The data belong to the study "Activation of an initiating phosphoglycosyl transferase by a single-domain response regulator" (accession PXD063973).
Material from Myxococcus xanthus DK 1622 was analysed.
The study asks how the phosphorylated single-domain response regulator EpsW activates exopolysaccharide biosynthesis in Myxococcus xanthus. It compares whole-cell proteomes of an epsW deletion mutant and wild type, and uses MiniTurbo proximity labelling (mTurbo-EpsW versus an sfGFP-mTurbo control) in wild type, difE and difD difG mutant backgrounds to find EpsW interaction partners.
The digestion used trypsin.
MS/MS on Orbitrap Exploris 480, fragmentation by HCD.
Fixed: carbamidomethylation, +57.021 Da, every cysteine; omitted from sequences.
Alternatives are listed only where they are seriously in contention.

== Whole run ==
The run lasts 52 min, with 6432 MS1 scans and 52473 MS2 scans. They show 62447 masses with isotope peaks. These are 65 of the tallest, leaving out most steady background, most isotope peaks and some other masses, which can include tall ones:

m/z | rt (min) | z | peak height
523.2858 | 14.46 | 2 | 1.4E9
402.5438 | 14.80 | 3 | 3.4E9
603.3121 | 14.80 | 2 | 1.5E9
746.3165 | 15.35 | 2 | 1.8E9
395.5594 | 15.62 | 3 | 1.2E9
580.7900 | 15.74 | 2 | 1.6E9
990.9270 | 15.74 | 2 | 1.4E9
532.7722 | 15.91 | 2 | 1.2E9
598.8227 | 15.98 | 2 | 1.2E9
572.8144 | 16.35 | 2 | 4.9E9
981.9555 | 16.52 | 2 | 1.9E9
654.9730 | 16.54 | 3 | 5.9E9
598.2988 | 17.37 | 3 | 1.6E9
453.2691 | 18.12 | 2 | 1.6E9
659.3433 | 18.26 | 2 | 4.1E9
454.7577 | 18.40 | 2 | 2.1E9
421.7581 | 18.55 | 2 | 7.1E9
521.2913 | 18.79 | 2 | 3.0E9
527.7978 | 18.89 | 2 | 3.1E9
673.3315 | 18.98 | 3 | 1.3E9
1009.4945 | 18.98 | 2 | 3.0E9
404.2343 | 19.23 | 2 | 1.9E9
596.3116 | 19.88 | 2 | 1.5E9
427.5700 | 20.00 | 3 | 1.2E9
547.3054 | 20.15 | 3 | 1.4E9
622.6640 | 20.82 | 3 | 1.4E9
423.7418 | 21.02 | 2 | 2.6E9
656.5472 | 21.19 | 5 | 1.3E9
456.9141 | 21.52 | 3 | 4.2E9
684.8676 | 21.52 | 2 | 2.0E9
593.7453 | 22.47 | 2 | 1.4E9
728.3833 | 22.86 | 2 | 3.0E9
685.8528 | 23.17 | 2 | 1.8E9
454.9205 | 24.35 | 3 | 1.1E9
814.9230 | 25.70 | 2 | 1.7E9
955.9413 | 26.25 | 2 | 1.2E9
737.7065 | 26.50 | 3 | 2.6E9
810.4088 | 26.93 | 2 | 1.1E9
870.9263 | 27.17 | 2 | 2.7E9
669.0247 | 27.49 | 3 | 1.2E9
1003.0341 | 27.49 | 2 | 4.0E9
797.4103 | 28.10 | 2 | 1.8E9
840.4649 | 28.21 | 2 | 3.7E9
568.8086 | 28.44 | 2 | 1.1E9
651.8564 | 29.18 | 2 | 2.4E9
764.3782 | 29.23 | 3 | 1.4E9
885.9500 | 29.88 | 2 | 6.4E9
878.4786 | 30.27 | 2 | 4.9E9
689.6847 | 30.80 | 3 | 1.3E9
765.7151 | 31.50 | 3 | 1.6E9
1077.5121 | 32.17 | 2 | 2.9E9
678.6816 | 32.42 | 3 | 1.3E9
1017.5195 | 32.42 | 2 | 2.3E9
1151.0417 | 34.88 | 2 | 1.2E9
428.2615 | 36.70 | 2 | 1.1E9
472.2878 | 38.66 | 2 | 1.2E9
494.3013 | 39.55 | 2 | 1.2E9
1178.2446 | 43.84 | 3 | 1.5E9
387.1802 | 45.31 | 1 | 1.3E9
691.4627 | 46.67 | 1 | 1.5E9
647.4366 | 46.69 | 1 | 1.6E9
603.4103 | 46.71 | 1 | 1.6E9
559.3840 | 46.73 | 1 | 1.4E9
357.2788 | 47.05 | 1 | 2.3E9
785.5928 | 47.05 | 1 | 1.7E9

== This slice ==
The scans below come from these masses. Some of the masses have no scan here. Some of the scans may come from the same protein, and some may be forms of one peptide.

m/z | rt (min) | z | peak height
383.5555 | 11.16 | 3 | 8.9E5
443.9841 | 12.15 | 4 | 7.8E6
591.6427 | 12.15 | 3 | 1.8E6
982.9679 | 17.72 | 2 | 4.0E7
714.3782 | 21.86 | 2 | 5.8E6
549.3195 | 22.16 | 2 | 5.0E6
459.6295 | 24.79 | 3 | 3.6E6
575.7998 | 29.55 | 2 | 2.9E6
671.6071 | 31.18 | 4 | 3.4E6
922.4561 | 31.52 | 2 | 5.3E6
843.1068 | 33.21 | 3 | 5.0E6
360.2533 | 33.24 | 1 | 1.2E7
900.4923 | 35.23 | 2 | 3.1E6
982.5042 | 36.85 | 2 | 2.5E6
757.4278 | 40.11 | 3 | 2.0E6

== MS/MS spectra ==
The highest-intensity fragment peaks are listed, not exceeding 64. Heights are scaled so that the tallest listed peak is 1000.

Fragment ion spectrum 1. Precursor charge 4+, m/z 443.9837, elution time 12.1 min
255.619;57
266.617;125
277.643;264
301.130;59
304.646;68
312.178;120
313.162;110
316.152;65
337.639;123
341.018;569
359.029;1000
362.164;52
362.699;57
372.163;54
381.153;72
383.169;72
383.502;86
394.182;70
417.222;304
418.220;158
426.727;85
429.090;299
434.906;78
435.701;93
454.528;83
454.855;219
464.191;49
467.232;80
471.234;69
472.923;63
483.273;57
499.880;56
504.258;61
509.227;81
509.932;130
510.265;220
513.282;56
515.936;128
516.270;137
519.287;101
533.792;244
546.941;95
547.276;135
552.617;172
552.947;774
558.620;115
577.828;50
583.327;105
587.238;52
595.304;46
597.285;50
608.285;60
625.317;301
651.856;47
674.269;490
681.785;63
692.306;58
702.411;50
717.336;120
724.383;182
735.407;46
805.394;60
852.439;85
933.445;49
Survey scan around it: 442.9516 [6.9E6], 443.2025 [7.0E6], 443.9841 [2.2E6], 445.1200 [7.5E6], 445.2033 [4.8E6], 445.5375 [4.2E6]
Interpretation: VQENHVTIQVAHGQGR
Match probability: 99%
Ions assigned:
255.619;57 (n/a)
266.617;125 (n/a)
277.643;264 (y5++)
301.130;59 (n/a)
304.646;68 (b5++)
312.178;120 (n/a)
313.162;110 (y6++)
316.152;65 (n/a)
337.639;123 (n/a)
341.018;569 (n/a)
359.029;1000 (n/a)
362.164;52 (n/a)
362.699;57 (y7++)
372.163;54 (n/a)
381.153;72 (internal ENH)
383.169;72 (n/a)
383.502;86 (n/a)
394.182;70 (internal AHGQ)
417.222;304 (y4)
418.220;158 (y8-NH3++)
426.727;85 (y8++)
429.090;299 (n/a)
434.906;78 (y12+++)
435.701;93 (n/a)
454.528;83 (n/a)
454.855;219 (n/a)
464.191;49 (n/a)
467.232;80 (n/a)
471.234;69 (n/a)
472.923;63 (y13+++)
483.273;57 (y9++)
499.880;56 (n/a)
504.258;61 (n/a)
509.227;81 (n/a)
509.932;130 (n/a)
510.265;220 (n/a)
513.282;56 (n/a)
515.936;128 (y14+++)
516.270;137 (b9-H2O++)
519.287;101 (n/a)
533.792;244 (y10++)
546.941;95 (n/a)
547.276;135 (n/a)
552.617;172 (n/a)
552.947;774 (n/a)
558.620;115 (y15+++)
577.828;50 (n/a)
583.327;105 (y11++)
587.238;52 (n/a)
595.304;46 (n/a)
597.285;50 (n/a)
608.285;60 (b5)
625.317;301 (y6)
651.856;47 (y12++)
674.269;490 (n/a)
681.785;63 (n/a)
692.306;58 (n/a)
702.411;50 (n/a)
717.336;120 (n/a)
724.383;182 (y7)
735.407;46 (n/a)
805.394;60 (n/a)
852.439;85 (y8)
933.445;49 (n/a)

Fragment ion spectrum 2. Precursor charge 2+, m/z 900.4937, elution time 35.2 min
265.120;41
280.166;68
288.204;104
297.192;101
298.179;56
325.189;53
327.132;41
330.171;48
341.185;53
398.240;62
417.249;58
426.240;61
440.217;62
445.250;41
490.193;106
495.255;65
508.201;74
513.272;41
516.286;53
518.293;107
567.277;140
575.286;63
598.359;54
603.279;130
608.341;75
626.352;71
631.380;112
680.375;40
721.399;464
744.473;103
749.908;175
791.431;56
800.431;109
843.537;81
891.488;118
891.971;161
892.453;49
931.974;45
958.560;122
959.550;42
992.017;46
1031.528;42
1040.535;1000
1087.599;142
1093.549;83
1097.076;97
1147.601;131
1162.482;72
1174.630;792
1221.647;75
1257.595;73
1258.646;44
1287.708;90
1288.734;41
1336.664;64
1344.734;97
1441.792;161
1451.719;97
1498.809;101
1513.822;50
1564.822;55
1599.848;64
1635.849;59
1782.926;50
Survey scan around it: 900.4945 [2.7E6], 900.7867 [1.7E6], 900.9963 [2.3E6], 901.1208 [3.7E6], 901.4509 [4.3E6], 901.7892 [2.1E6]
Interpretation: SLTGPGISEDVLLTELR
Match probability: 99%
Ions assigned:
265.120;41 (n/a)
280.166;68 (n/a)
288.204;104 (y2)
297.192;101 (n/a)
298.179;56 (n/a)
325.189;53 (internal GPGI)
327.132;41 (n/a)
330.171;48 (n/a)
341.185;53 (b4-H2O)
398.240;62 (n/a)
417.249;58 (y3)
426.240;61 (n/a)
440.217;62 (n/a)
445.250;41 (n/a)
490.193;106 (n/a)
495.255;65 (b6-H2O)
508.201;74 (n/a)
513.272;41 (b6)
516.286;53 (n/a)
518.293;107 (y4)
567.277;140 (n/a)
575.286;63 (n/a)
598.359;54 (a7)
603.279;130 (n/a)
608.341;75 (b7-H2O)
626.352;71 (b7)
631.380;112 (y5)
680.375;40 (n/a)
721.399;464 (y13++)
744.473;103 (y6)
749.908;175 (y14++)
791.431;56 (y15-H2O++)
800.431;109 (y15++)
843.537;81 (y7)
891.488;118 (parent-H2O++)
891.971;161 (parent-NH3++)
892.453;49 (n/a)
931.974;45 (n/a)
958.560;122 (y8)
959.550;42 (n/a)
992.017;46 (n/a)
1031.528;42 (n/a)
1040.535;1000 (n/a)
1087.599;142 (y9)
1093.549;83 (n/a)
1097.076;97 (n/a)
1147.601;131 (n/a)
1162.482;72 (n/a)
1174.630;792 (y10)
1221.647;75 (n/a)
1257.595;73 (n/a)
1258.646;44 (n/a)
1287.708;90 (y11)
1288.734;41 (n/a)
1336.664;64 (n/a)
1344.734;97 (y12)
1441.792;161 (y13)
1451.719;97 (n/a)
1498.809;101 (y14)
1513.822;50 (n/a)
1564.822;55 (n/a)
1599.848;64 (y15)
1635.849;59 (n/a)
1782.926;50 (n/a)
Apparently also in the isolation window: GGEYTIPSIFAIDDKGNELIGYEAK, 3+, precursor 900.79. Ions: 508.201 b5; 567.277 y5; 1093.549 y10; 1221.647 y11

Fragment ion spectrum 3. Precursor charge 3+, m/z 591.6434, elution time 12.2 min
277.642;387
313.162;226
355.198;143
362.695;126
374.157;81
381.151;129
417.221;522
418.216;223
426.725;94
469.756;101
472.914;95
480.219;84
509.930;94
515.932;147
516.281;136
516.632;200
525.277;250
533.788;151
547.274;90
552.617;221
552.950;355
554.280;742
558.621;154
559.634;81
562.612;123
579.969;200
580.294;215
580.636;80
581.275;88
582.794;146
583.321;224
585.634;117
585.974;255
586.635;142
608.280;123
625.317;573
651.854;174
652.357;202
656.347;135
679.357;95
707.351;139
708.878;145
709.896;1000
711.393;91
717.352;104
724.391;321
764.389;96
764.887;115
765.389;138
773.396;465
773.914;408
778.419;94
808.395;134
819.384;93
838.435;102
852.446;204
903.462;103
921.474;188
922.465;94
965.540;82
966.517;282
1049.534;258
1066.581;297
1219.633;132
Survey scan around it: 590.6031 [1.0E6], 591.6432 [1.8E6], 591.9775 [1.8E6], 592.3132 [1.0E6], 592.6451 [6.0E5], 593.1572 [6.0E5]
The same neutral mass as scan 1, in a different charge state and at about the same time. Shared peaks include that scan's y7++, y8, y8++, y10++, y11++, y12++, y14+++ and y15+++.
Interpretation: VQENHVTIQVAHGQGR
Match probability: 99%
Ions assigned:
277.642;387 (y5++)
313.162;226 (y6++)
355.198;143 (n/a)
362.695;126 (y7++)
374.157;81 (n/a)
381.151;129 (internal ENH)
417.221;522 (y4)
418.216;223 (y8-NH3++)
426.725;94 (y8++)
469.756;101 (n/a)
472.914;95 (n/a)
480.219;84 (internal ENHV)
509.930;94 (n/a)
515.932;147 (y14+++)
516.281;136 (n/a)
516.632;200 (n/a)
525.277;250 (b9++)
533.788;151 (y10++)
547.274;90 (n/a)
552.617;221 (n/a)
552.950;355 (n/a)
554.280;742 (y5)
558.621;154 (y15+++)
559.634;81 (n/a)
562.612;123 (n/a)
579.969;200 (n/a)
580.294;215 (n/a)
580.636;80 (n/a)
581.275;88 (n/a)
582.794;146 (n/a)
583.321;224 (y11++)
585.634;117 (parent-H2O+++)
585.974;255 (parent-NH3+++)
586.635;142 (n/a)
608.280;123 (b5)
625.317;573 (y6)
651.854;174 (y12++)
652.357;202 (y12++ 13C)
656.347;135 (n/a)
679.357;95 (a6)
707.351;139 (b6)
708.878;145 (y13++)
709.896;1000 (n/a)
711.393;91 (n/a)
717.352;104 (n/a)
724.391;321 (y7)
764.389;96 (y14-H2O++)
764.887;115 (y14-NH3++)
765.389;138 (y14-NH3++ 13C)
773.396;465 (y14++)
773.914;408 (n/a)
778.419;94 (n/a)
808.395;134 (b7)
819.384;93 (n/a)
838.435;102 (n/a)
852.446;204 (y8)
903.462;103 (b8-H2O)
921.474;188 (b8)
922.465;94 (n/a)
965.540;82 (y9)
966.517;282 (n/a)
1049.534;258 (b9)
1066.581;297 (y10)
1219.633;132 (b11)

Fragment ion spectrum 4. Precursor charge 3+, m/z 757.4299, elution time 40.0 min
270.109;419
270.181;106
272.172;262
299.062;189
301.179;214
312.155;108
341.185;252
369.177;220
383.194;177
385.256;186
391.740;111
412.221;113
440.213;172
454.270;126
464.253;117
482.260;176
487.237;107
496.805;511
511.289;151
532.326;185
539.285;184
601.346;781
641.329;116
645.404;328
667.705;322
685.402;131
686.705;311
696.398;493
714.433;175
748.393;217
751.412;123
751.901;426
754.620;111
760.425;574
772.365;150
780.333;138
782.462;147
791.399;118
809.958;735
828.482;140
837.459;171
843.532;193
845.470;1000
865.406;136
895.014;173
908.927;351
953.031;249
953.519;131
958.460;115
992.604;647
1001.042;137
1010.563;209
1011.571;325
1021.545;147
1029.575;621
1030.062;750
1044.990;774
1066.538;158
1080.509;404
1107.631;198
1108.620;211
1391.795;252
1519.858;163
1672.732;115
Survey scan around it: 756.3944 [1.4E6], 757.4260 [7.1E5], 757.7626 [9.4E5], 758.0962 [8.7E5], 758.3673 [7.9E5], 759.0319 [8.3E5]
Interpretation: VLGPDVAVQGNLDPLHLFLPR
Match probability: 99%
Ions assigned:
270.109;419 (internal GPD)
270.181;106 (b3)
272.172;262 (y2)
299.062;189 (n/a)
301.179;214 (n/a)
312.155;108 (internal PDV)
341.185;252 (n/a)
369.177;220 (internal GPDV)
383.194;177 (internal LGPD)
385.256;186 (y3)
391.740;111 (y6++)
412.221;113 (n/a)
440.213;172 (internal NLDP)
454.270;126 (a5)
464.253;117 (b5-H2O)
482.260;176 (b5)
487.237;107 (n/a)
496.805;511 (y8++)
511.289;151 (n/a)
532.326;185 (y4)
539.285;184 (n/a)
601.346;781 (n/a)
641.329;116 (n/a)
645.404;328 (y5)
667.705;322 (y18+++)
685.402;131 (n/a)
686.705;311 (y19+++)
696.398;493 (y12++)
714.433;175 (n/a)
748.393;217 (n/a)
751.412;123 (parent-H2O+++)
751.901;426 (y13-NH3++)
754.620;111 (n/a)
760.425;574 (y13++)
772.365;150 (n/a)
780.333;138 (n/a)
782.462;147 (y6)
791.399;118 (n/a)
809.958;735 (y14++)
828.482;140 (n/a)
837.459;171 (n/a)
843.532;193 (n/a)
845.470;1000 (y15++)
865.406;136 (n/a)
895.014;173 (y16++)
908.927;351 (n/a)
953.031;249 (n/a)
953.519;131 (n/a)
958.460;115 (n/a)
992.604;647 (y8)
1001.042;137 (y18++)
1010.563;209 (n/a)
1011.571;325 (n/a)
1021.545;147 (n/a)
1029.575;621 (y19++)
1030.062;750 (n/a)
1044.990;774 (n/a)
1066.538;158 (n/a)
1080.509;404 (n/a)
1107.631;198 (y9)
1108.620;211 (n/a)
1391.795;252 (y12)
1519.858;163 (y13)
1672.732;115 (n/a)

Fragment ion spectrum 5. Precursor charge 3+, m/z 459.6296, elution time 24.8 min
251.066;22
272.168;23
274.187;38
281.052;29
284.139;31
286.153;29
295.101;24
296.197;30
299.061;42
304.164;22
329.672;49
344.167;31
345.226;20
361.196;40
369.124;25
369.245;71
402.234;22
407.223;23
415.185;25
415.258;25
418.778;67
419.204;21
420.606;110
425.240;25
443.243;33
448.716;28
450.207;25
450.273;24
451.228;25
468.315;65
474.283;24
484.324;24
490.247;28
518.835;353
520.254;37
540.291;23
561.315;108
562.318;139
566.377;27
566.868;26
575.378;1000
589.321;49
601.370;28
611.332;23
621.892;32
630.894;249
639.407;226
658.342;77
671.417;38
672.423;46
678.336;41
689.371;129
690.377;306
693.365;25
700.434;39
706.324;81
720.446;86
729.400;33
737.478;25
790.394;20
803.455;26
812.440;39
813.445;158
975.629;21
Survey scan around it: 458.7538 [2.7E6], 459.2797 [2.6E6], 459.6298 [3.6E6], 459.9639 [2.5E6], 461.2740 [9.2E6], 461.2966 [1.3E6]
Interpretation: VQLTVVPRPVLR
Match probability: 99%
Ions assigned:
251.066;22 (n/a)
272.168;23 (n/a)
274.187;38 (n/a)
281.052;29 (n/a)
284.139;31 (n/a)
286.153;29 (n/a)
295.101;24 (n/a)
296.197;30 (internal VVP)
299.061;42 (n/a)
304.164;22 (n/a)
329.672;49 (n/a)
344.167;31 (n/a)
345.226;20 (n/a)
361.196;40 (n/a)
369.124;25 (n/a)
369.245;71 (y6++)
402.234;22 (n/a)
407.223;23 (n/a)
415.185;25 (n/a)
415.258;25 (n/a)
418.778;67 (y7++)
419.204;21 (n/a)
420.606;110 (n/a)
425.240;25 (b4-NH3)
443.243;33 (n/a)
448.716;28 (n/a)
450.207;25 (n/a)
450.273;24 (n/a)
451.228;25 (n/a)
468.315;65 (y8++)
474.283;24 (n/a)
484.324;24 (y4)
490.247;28 (n/a)
518.835;353 (y9++)
520.254;37 (n/a)
540.291;23 (n/a)
561.315;108 (n/a)
562.318;139 (n/a)
566.377;27 (y10-H2O++)
566.868;26 (y10-NH3++)
575.378;1000 (y10++)
589.321;49 (n/a)
601.370;28 (n/a)
611.332;23 (n/a)
621.892;32 (n/a)
630.894;249 (y11-NH3++)
639.407;226 (y11++)
658.342;77 (n/a)
671.417;38 (n/a)
672.423;46 (n/a)
678.336;41 (n/a)
689.371;129 (n/a)
690.377;306 (n/a)
693.365;25 (n/a)
700.434;39 (n/a)
706.324;81 (n/a)
720.446;86 (y6-NH3)
729.400;33 (n/a)
737.478;25 (y6)
790.394;20 (n/a)
803.455;26 (n/a)
812.440;39 (n/a)
813.445;158 (n/a)
975.629;21 (n/a)

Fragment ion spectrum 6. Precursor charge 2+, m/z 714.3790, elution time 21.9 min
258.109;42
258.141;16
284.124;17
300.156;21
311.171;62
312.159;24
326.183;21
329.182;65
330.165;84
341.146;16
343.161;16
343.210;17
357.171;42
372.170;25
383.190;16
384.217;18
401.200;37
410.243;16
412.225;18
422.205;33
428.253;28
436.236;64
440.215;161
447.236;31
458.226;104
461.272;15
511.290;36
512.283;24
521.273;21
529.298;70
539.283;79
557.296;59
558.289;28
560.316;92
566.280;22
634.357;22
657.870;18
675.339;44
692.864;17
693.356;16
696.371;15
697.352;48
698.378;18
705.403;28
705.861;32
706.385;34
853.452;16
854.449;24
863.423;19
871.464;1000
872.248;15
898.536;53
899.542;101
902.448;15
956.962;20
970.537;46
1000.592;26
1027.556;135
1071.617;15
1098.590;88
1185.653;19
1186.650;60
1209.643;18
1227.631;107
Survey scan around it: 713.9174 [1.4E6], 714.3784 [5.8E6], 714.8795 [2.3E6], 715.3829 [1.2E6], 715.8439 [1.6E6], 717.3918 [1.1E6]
Interpretation: TVEAGVPVDLGSQR
Match probability: 99%
Ions assigned:
258.109;42 (internal EAG)
258.141;16 (n/a)
284.124;17 (n/a)
300.156;21 (internal VEA)
311.171;62 (n/a)
312.159;24 (b3-H2O)
326.183;21 (n/a)
329.182;65 (n/a)
330.165;84 (b3)
341.146;16 (n/a)
343.161;16 (n/a)
343.210;17 (n/a)
357.171;42 (n/a)
372.170;25 (n/a)
383.190;16 (b4-H2O)
384.217;18 (n/a)
401.200;37 (b4)
410.243;16 (n/a)
412.225;18 (n/a)
422.205;33 (n/a)
428.253;28 (n/a)
436.236;64 (y8++)
440.215;161 (b5-H2O)
447.236;31 (y4)
458.226;104 (b5)
461.272;15 (n/a)
511.290;36 (n/a)
512.283;24 (n/a)
521.273;21 (n/a)
529.298;70 (a6)
539.283;79 (b6-H2O)
557.296;59 (b6)
558.289;28 (n/a)
560.316;92 (y5)
566.280;22 (n/a)
634.357;22 (n/a)
657.870;18 (n/a)
675.339;44 (y6)
692.864;17 (n/a)
693.356;16 (n/a)
696.371;15 (n/a)
697.352;48 (n/a)
698.378;18 (n/a)
705.403;28 (n/a)
705.861;32 (parent-NH3++)
706.385;34 (n/a)
853.452;16 (y8-H2O)
854.449;24 (y8-NH3)
863.423;19 (n/a)
871.464;1000 (y8)
872.248;15 (n/a)
898.536;53 (n/a)
899.542;101 (n/a)
902.448;15 (n/a)
956.962;20 (n/a)
970.537;46 (y9)
1000.592;26 (n/a)
1027.556;135 (y10)
1071.617;15 (n/a)
1098.590;88 (y11)
1185.653;19 (n/a)
1186.650;60 (n/a)
1209.643;18 (y12-H2O)
1227.631;107 (y12)

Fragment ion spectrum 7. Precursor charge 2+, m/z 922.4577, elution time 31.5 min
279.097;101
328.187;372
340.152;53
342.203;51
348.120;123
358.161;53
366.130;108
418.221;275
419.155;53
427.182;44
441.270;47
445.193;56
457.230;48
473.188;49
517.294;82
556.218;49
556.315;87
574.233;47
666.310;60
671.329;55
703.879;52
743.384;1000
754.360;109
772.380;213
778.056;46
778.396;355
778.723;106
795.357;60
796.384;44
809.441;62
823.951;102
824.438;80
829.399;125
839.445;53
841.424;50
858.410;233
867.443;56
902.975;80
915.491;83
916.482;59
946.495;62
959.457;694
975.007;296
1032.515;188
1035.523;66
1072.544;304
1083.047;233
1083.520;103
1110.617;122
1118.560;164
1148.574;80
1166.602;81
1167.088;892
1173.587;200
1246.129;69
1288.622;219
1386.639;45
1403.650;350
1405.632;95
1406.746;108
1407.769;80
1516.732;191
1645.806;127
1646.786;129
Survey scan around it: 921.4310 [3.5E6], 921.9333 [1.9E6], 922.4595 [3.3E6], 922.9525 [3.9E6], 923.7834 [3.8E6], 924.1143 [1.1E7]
Interpretation: VVELDDTITDPEVWGR
Match probability: 99%
Ions assigned:
279.097;101 (n/a)
328.187;372 (b3)
340.152;53 (internal ELD-H2O)
342.203;51 (internal VEL)
348.120;123 (n/a)
358.161;53 (internal ELD)
366.130;108 (n/a)
418.221;275 (y3)
419.155;53 (n/a)
427.182;44 (n/a)
441.270;47 (b4)
445.193;56 (internal LDDT)
457.230;48 (internal VELD)
473.188;49 (internal ELDD)
517.294;82 (y4)
556.218;49 (n/a)
556.315;87 (n/a)
574.233;47 (n/a)
666.310;60 (n/a)
671.329;55 (b6)
703.879;52 (n/a)
743.384;1000 (y6)
754.360;109 (b7-H2O)
772.380;213 (b7)
778.056;46 (n/a)
778.396;355 (n/a)
778.723;106 (n/a)
795.357;60 (n/a)
796.384;44 (n/a)
809.441;62 (n/a)
823.951;102 (n/a)
824.438;80 (n/a)
829.399;125 (n/a)
839.445;53 (n/a)
841.424;50 (n/a)
858.410;233 (y7)
867.443;56 (b8-H2O)
902.975;80 (n/a)
915.491;83 (n/a)
916.482;59 (n/a)
946.495;62 (n/a)
959.457;694 (y8)
975.007;296 (n/a)
1032.515;188 (n/a)
1035.523;66 (n/a)
1072.544;304 (y9)
1083.047;233 (n/a)
1083.520;103 (b10-H2O)
1110.617;122 (n/a)
1118.560;164 (n/a)
1148.574;80 (n/a)
1166.602;81 (n/a)
1167.088;892 (n/a)
1173.587;200 (y10)
1246.129;69 (n/a)
1288.622;219 (y11)
1386.639;45 (y12-NH3)
1403.650;350 (y12)
1405.632;95 (n/a)
1406.746;108 (n/a)
1407.769;80 (n/a)
1516.732;191 (y13)
1645.806;127 (n/a)
1646.786;129 (n/a)

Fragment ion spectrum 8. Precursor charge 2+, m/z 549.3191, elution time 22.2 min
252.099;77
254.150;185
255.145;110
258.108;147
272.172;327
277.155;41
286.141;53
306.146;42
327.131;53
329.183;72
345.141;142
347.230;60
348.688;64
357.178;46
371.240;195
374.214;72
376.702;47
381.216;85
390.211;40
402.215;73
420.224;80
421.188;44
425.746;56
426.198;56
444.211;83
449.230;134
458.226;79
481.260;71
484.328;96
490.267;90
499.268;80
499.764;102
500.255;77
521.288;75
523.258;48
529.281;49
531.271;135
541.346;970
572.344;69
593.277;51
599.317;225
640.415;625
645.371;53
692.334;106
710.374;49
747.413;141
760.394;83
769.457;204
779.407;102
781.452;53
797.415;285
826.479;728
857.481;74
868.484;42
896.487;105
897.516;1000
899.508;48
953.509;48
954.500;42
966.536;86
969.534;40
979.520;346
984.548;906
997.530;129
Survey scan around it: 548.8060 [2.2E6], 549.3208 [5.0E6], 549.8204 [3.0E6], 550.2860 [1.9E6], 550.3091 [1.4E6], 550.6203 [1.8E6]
Interpretation: ISAGEVGLVPR
Match probability: 99%
Ions assigned:
252.099;77 (n/a)
254.150;185 (b3-H2O)
255.145;110 (y2-NH3)
258.108;147 (internal AGE)
272.172;327 (y2)
277.155;41 (n/a)
286.141;53 (internal GEV)
306.146;42 (n/a)
327.131;53 (n/a)
329.183;72 (b4)
345.141;142 (internal SAGE)
347.230;60 (n/a)
348.688;64 (n/a)
357.178;46 (internal AGEV)
371.240;195 (y3)
374.214;72 (n/a)
376.702;47 (n/a)
381.216;85 (n/a)
390.211;40 (n/a)
402.215;73 (n/a)
420.224;80 (n/a)
421.188;44 (n/a)
425.746;56 (n/a)
426.198;56 (n/a)
444.211;83 (n/a)
449.230;134 (n/a)
458.226;79 (b5)
481.260;71 (n/a)
484.328;96 (y4)
490.267;90 (n/a)
499.268;80 (n/a)
499.764;102 (n/a)
500.255;77 (n/a)
521.288;75 (n/a)
523.258;48 (n/a)
529.281;49 (n/a)
531.271;135 (n/a)
541.346;970 (y5)
572.344;69 (n/a)
593.277;51 (n/a)
599.317;225 (n/a)
640.415;625 (y6)
645.371;53 (n/a)
692.334;106 (n/a)
710.374;49 (n/a)
747.413;141 (n/a)
760.394;83 (n/a)
769.457;204 (y7)
779.407;102 (n/a)
781.452;53 (n/a)
797.415;285 (n/a)
826.479;728 (n/a)
857.481;74 (n/a)
868.484;42 (n/a)
896.487;105 (n/a)
897.516;1000 (y9)
899.508;48 (n/a)
953.509;48 (n/a)
954.500;42 (n/a)
966.536;86 (y10-H2O)
969.534;40 (n/a)
979.520;346 (n/a)
984.548;906 (y10)
997.530;129 (n/a)

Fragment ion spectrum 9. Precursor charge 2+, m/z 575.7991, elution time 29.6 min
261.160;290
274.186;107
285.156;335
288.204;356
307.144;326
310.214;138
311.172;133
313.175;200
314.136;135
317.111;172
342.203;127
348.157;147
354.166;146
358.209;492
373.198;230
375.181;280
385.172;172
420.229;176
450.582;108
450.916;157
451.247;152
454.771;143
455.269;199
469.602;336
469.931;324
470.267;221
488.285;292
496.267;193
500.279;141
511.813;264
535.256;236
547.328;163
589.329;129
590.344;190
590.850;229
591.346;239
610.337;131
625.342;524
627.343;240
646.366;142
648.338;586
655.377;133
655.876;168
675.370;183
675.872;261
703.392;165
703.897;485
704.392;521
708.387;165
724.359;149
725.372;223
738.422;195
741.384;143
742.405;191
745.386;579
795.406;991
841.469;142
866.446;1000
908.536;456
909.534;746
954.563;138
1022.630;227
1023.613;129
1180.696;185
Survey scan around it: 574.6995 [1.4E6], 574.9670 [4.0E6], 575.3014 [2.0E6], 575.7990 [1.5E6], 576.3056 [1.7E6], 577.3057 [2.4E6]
Interpretation: GNIAFLDLCK
Match probability: 99%
Ions assigned:
261.160;290 (n/a)
274.186;107 (n/a)
285.156;335 (b3)
288.204;356 (n/a)
307.144;326 (y2)
310.214;138 (n/a)
311.172;133 (n/a)
313.175;200 (n/a)
314.136;135 (n/a)
317.111;172 (n/a)
342.203;127 (internal LDL)
348.157;147 (n/a)
354.166;146 (n/a)
358.209;492 (n/a)
373.198;230 (n/a)
375.181;280 (n/a)
385.172;172 (n/a)
420.229;176 (y3)
450.582;108 (n/a)
450.916;157 (n/a)
451.247;152 (n/a)
454.771;143 (n/a)
455.269;199 (n/a)
469.602;336 (n/a)
469.931;324 (n/a)
470.267;221 (n/a)
488.285;292 (n/a)
496.267;193 (n/a)
500.279;141 (n/a)
511.813;264 (n/a)
535.256;236 (y4)
547.328;163 (n/a)
589.329;129 (n/a)
590.344;190 (n/a)
590.850;229 (n/a)
591.346;239 (n/a)
610.337;131 (n/a)
625.342;524 (n/a)
627.343;240 (n/a)
646.366;142 (n/a)
648.338;586 (y5)
655.377;133 (n/a)
655.876;168 (n/a)
675.370;183 (n/a)
675.872;261 (n/a)
703.392;165 (n/a)
703.897;485 (n/a)
704.392;521 (n/a)
708.387;165 (n/a)
724.359;149 (n/a)
725.372;223 (n/a)
738.422;195 (n/a)
741.384;143 (n/a)
742.405;191 (n/a)
745.386;579 (n/a)
795.406;991 (y6)
841.469;142 (n/a)
866.446;1000 (y7)
908.536;456 (n/a)
909.534;746 (n/a)
954.563;138 (n/a)
1022.630;227 (n/a)
1023.613;129 (n/a)
1180.696;185 (n/a)
Apparently also in the isolation window: SDNPESAIGLLHAELR, 3+, precursor 574.63. Ions: 288.204 y2; 317.111 b3; 488.285 y4; 625.342 y5; 738.422 y6; 908.536 y8

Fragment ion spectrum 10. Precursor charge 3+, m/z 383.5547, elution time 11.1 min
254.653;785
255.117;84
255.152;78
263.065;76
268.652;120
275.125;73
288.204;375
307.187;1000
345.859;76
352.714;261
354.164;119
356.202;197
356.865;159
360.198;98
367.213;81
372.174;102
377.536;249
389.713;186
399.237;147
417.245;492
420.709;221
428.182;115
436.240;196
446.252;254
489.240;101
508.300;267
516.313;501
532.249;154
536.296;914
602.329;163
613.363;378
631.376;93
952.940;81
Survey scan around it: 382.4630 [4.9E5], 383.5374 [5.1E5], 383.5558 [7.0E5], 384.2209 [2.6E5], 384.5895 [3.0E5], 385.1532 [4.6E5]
Interpretation: IREHPVELR
Match probability: 99%
Ions assigned:
254.653;785 (n/a)
255.117;84 (n/a)
255.152;78 (n/a)
263.065;76 (n/a)
268.652;120 (b4++)
275.125;73 (n/a)
288.204;375 (y2)
307.187;1000 (y5++)
345.859;76 (y8+++)
352.714;261 (n/a)
354.164;119 (n/a)
356.202;197 (n/a)
356.865;159 (n/a)
360.198;98 (n/a)
367.213;81 (n/a)
372.174;102 (n/a)
377.536;249 (n/a)
389.713;186 (n/a)
399.237;147 (b3)
417.245;492 (y3)
420.709;221 (n/a)
428.182;115 (n/a)
436.240;196 (n/a)
446.252;254 (n/a)
489.240;101 (n/a)
508.300;267 (a4)
516.313;501 (y4)
532.249;154 (n/a)
536.296;914 (b4)
602.329;163 (n/a)
613.363;378 (y5)
631.376;93 (n/a)
952.940;81 (n/a)

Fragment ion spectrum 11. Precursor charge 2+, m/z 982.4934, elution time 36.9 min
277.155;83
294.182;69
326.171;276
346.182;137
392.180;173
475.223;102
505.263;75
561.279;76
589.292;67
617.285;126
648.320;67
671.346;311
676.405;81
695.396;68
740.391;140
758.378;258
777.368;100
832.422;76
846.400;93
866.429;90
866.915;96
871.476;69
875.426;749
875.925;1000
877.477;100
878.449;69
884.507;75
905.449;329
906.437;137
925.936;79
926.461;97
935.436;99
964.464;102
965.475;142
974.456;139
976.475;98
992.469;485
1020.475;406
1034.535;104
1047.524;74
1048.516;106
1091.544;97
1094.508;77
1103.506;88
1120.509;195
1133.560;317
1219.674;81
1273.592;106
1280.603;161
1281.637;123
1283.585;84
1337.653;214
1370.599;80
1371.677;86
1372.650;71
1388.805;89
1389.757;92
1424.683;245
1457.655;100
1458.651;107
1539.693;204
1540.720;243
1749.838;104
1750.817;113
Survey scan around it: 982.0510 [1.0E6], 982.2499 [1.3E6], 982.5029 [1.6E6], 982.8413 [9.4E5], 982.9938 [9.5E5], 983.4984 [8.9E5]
Interpretation: ITPLDSGFLDFSPVEGGGR
Match probability: 99%
Ions assigned:
277.155;83 (n/a)
294.182;69 (b3-H2O)
326.171;276 (internal PLD)
346.182;137 (y4)
392.180;173 (n/a)
475.223;102 (y5)
505.263;75 (n/a)
561.279;76 (n/a)
589.292;67 (n/a)
617.285;126 (n/a)
648.320;67 (n/a)
671.346;311 (y7)
676.405;81 (n/a)
695.396;68 (n/a)
740.391;140 (n/a)
758.378;258 (y8)
777.368;100 (n/a)
832.422;76 (n/a)
846.400;93 (n/a)
866.429;90 (y17-H2O++)
866.915;96 (y17-NH3++)
871.476;69 (n/a)
875.426;749 (y17++)
875.925;1000 (y17++ 13C)
877.477;100 (n/a)
878.449;69 (n/a)
884.507;75 (n/a)
905.449;329 (y9)
906.437;137 (n/a)
925.936;79 (y18++)
926.461;97 (n/a)
935.436;99 (n/a)
964.464;102 (n/a)
965.475;142 (n/a)
974.456;139 (n/a)
976.475;98 (n/a)
992.469;485 (n/a)
1020.475;406 (y10)
1034.535;104 (n/a)
1047.524;74 (n/a)
1048.516;106 (n/a)
1091.544;97 (n/a)
1094.508;77 (n/a)
1103.506;88 (n/a)
1120.509;195 (n/a)
1133.560;317 (y11)
1219.674;81 (n/a)
1273.592;106 (n/a)
1280.603;161 (y12)
1281.637;123 (n/a)
1283.585;84 (n/a)
1337.653;214 (y13)
1370.599;80 (n/a)
1371.677;86 (n/a)
1372.650;71 (n/a)
1388.805;89 (n/a)
1389.757;92 (n/a)
1424.683;245 (y14)
1457.655;100 (n/a)
1458.651;107 (n/a)
1539.693;204 (y15)
1540.720;243 (n/a)
1749.838;104 (y17)
1750.817;113 (n/a)
Apparently also in the isolation window: YIDLPVKLEFLGVSSYQGGTESTGEVR, 3+, precursor 982.16. Ions: 277.155 b2; 392.180 b3; 505.263 b4; 777.368 y7; 935.436 y9; 992.469 y10; 1283.585 y12; 1457.655 y14

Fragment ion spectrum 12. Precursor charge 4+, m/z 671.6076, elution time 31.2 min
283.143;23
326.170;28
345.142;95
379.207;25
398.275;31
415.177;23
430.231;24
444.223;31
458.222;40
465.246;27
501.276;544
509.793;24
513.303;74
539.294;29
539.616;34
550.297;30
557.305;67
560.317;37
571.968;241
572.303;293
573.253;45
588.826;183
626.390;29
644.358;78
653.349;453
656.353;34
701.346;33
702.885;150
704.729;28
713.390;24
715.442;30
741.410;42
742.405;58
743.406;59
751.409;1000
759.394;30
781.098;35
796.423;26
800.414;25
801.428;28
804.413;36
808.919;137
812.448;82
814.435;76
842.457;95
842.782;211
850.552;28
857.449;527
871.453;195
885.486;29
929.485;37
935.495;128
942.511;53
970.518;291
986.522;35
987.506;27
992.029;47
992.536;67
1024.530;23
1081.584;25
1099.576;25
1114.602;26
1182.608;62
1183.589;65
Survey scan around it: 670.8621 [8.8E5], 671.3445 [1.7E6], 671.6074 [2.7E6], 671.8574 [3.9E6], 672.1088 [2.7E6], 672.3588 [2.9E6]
Interpretation: SAADIDKLGVPDPVEGTGFVAEAIRR
Match probability: 99%
Ions assigned:
283.143;23 (n/a)
326.170;28 (internal PVE)
345.142;95 (b4)
379.207;25 (n/a)
398.275;31 (internal KLGV)
415.177;23 (n/a)
430.231;24 (a5)
444.223;31 (n/a)
458.222;40 (b5)
465.246;27 (n/a)
501.276;544 (y14+++)
509.793;24 (y9++)
513.303;74 (n/a)
539.294;29 (n/a)
539.616;34 (y15+++)
550.297;30 (n/a)
557.305;67 (n/a)
560.317;37 (y10++)
571.968;241 (y16+++)
572.303;293 (y16+++ 13C)
573.253;45 (b6)
588.826;183 (y11++)
626.390;29 (n/a)
644.358;78 (n/a)
653.349;453 (y12++)
656.353;34 (n/a)
701.346;33 (b7)
702.885;150 (y13++)
704.729;28 (n/a)
713.390;24 (n/a)
715.442;30 (n/a)
741.410;42 (n/a)
742.405;58 (y14-H2O++)
743.406;59 (n/a)
751.409;1000 (y14++)
759.394;30 (n/a)
781.098;35 (n/a)
796.423;26 (b8-H2O)
800.414;25 (y15-NH3++)
801.428;28 (n/a)
804.413;36 (n/a)
808.919;137 (y15++)
812.448;82 (n/a)
814.435;76 (b8)
842.457;95 (y24+++)
842.782;211 (n/a)
850.552;28 (n/a)
857.449;527 (y16++)
871.453;195 (b9)
885.486;29 (n/a)
929.485;37 (n/a)
935.495;128 (y18++)
942.511;53 (n/a)
970.518;291 (b10)
986.522;35 (n/a)
987.506;27 (n/a)
992.029;47 (y19++)
992.536;67 (y19++ 13C)
1024.530;23 (n/a)
1081.584;25 (n/a)
1099.576;25 (n/a)
1114.602;26 (n/a)
1182.608;62 (b12)
1183.589;65 (n/a)

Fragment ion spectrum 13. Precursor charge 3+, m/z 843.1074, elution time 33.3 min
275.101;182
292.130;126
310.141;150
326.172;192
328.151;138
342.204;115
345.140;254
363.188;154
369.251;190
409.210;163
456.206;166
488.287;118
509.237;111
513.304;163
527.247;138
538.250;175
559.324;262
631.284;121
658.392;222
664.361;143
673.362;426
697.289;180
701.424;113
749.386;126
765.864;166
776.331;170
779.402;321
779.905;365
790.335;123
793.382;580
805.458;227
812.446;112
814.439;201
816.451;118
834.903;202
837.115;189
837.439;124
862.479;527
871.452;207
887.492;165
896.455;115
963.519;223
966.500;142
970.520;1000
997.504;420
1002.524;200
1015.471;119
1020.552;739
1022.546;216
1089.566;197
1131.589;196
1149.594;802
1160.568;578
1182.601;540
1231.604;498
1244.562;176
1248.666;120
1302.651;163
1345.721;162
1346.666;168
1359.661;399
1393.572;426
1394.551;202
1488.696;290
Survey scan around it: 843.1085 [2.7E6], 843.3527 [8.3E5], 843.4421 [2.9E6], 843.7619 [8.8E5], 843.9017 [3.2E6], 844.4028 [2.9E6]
Against scan 12, the neutral mass is about 156.10 Da lighter. Recurring here: scan 12's b4, b8, b9, b10 and b12. Moved by the same mass, divided by the ion's charge: that scan's y14++ to 673.362 (y13++ here), y16++ to 779.402 (y15++ here).
Interpretation: SAADIDKLGVPDPVEGTGFVAEAIR
Match probability: 99%
Ions assigned:
275.101;182 (n/a)
292.130;126 (n/a)
310.141;150 (internal PDP)
326.172;192 (internal PVE)
328.151;138 (n/a)
342.204;115 (n/a)
345.140;254 (b4)
363.188;154 (n/a)
369.251;190 (n/a)
409.210;163 (internal VPDP)
456.206;166 (n/a)
488.287;118 (y4)
509.237;111 (n/a)
513.304;163 (n/a)
527.247;138 (n/a)
538.250;175 (internal PDPVE)
559.324;262 (y5)
631.284;121 (n/a)
658.392;222 (y6)
664.361;143 (y13-H2O++)
673.362;426 (y13++)
697.289;180 (n/a)
701.424;113 (n/a)
749.386;126 (n/a)
765.864;166 (n/a)
776.331;170 (n/a)
779.402;321 (y15++)
779.905;365 (y15++ 13C)
790.335;123 (n/a)
793.382;580 (n/a)
805.458;227 (y7)
812.446;112 (n/a)
814.439;201 (b8)
816.451;118 (n/a)
834.903;202 (n/a)
837.115;189 (parent-H2O+++)
837.439;124 (parent-NH3+++)
862.479;527 (y8)
871.452;207 (b9)
887.492;165 (n/a)
896.455;115 (n/a)
963.519;223 (y9)
966.500;142 (n/a)
970.520;1000 (b10)
997.504;420 (n/a)
1002.524;200 (y10-H2O)
1015.471;119 (n/a)
1020.552;739 (y10)
1022.546;216 (n/a)
1089.566;197 (n/a)
1131.589;196 (y11-H2O)
1149.594;802 (y11)
1160.568;578 (n/a)
1182.601;540 (b12)
1231.604;498 (n/a)
1244.562;176 (n/a)
1248.666;120 (y12)
1302.651;163 (n/a)
1345.721;162 (y13)
1346.666;168 (n/a)
1359.661;399 (n/a)
1393.572;426 (n/a)
1394.551;202 (n/a)
1488.696;290 (n/a)
Apparently also in the isolation window: TPEGAAYTFSWLTDK, 2+, precursor 843.90. Ions: 328.151 b3; 363.188 y3; 527.247 b6; 749.386 y6; 896.455 y7; 997.504 y8; 1160.568 y9; 1231.604 y10; 1359.661 y12

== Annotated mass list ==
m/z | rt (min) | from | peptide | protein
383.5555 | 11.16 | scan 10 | IREHPVELR | Lipoprotein (Q1D991)
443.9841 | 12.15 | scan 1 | VQENHVTIQVAHGQGR | ybeY
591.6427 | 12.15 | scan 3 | VQENHVTIQVAHGQGR | ybeY
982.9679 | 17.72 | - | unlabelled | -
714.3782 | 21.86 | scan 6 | TVEAGVPVDLGSQR | Lipoprotein (Q1D991)
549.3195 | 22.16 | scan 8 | ISAGEVGLVPR | ybeY
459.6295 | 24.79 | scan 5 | VQLTVVPRPVLR | Lipoprotein (Q1D991)
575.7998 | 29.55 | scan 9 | GNIAFLDLCK | hemE
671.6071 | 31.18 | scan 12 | SAADIDKLGVPDPVEGTGFVAEAIRR | hemE
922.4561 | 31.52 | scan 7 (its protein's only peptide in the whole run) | VVELDDTITDPEVWGR | nitrite reductase (cytochrome; ammonia-forming) (Q1DA92) (rests on one peptide)
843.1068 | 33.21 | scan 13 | SAADIDKLGVPDPVEGTGFVAEAIR | hemE
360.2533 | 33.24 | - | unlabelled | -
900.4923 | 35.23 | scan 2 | SLTGPGISEDVLLTELR | Lipoprotein (Q1D991)
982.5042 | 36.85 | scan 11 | ITPLDSGFLDFSPVEGGGR | Lipoprotein (Q1D991)
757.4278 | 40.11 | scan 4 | VLGPDVAVQGNLDPLHLFLPR | hemE

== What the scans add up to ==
- Scans 1, 3 and 8: 2 peptides of Endoribonuclease YbeY (ybeY, Q1D375). These scans cover residues 82-92 and 130-145 of its 294 residues.
- Scans 2, 5, 6, 10 and 11: 5 peptides of Lipoprotein (MXAN_2563, Q1D991). These scans cover residues 41-54, 100-111, 279-295, 488-496 and 577-595 of its 610 residues.
- Scans 4, 9, 12 and 13: 4 peptides of Uroporphyrinogen decarboxylase (hemE, Q1D1F0). These scans cover residues 37-46, 99-124 and 271-291 of its 348 residues.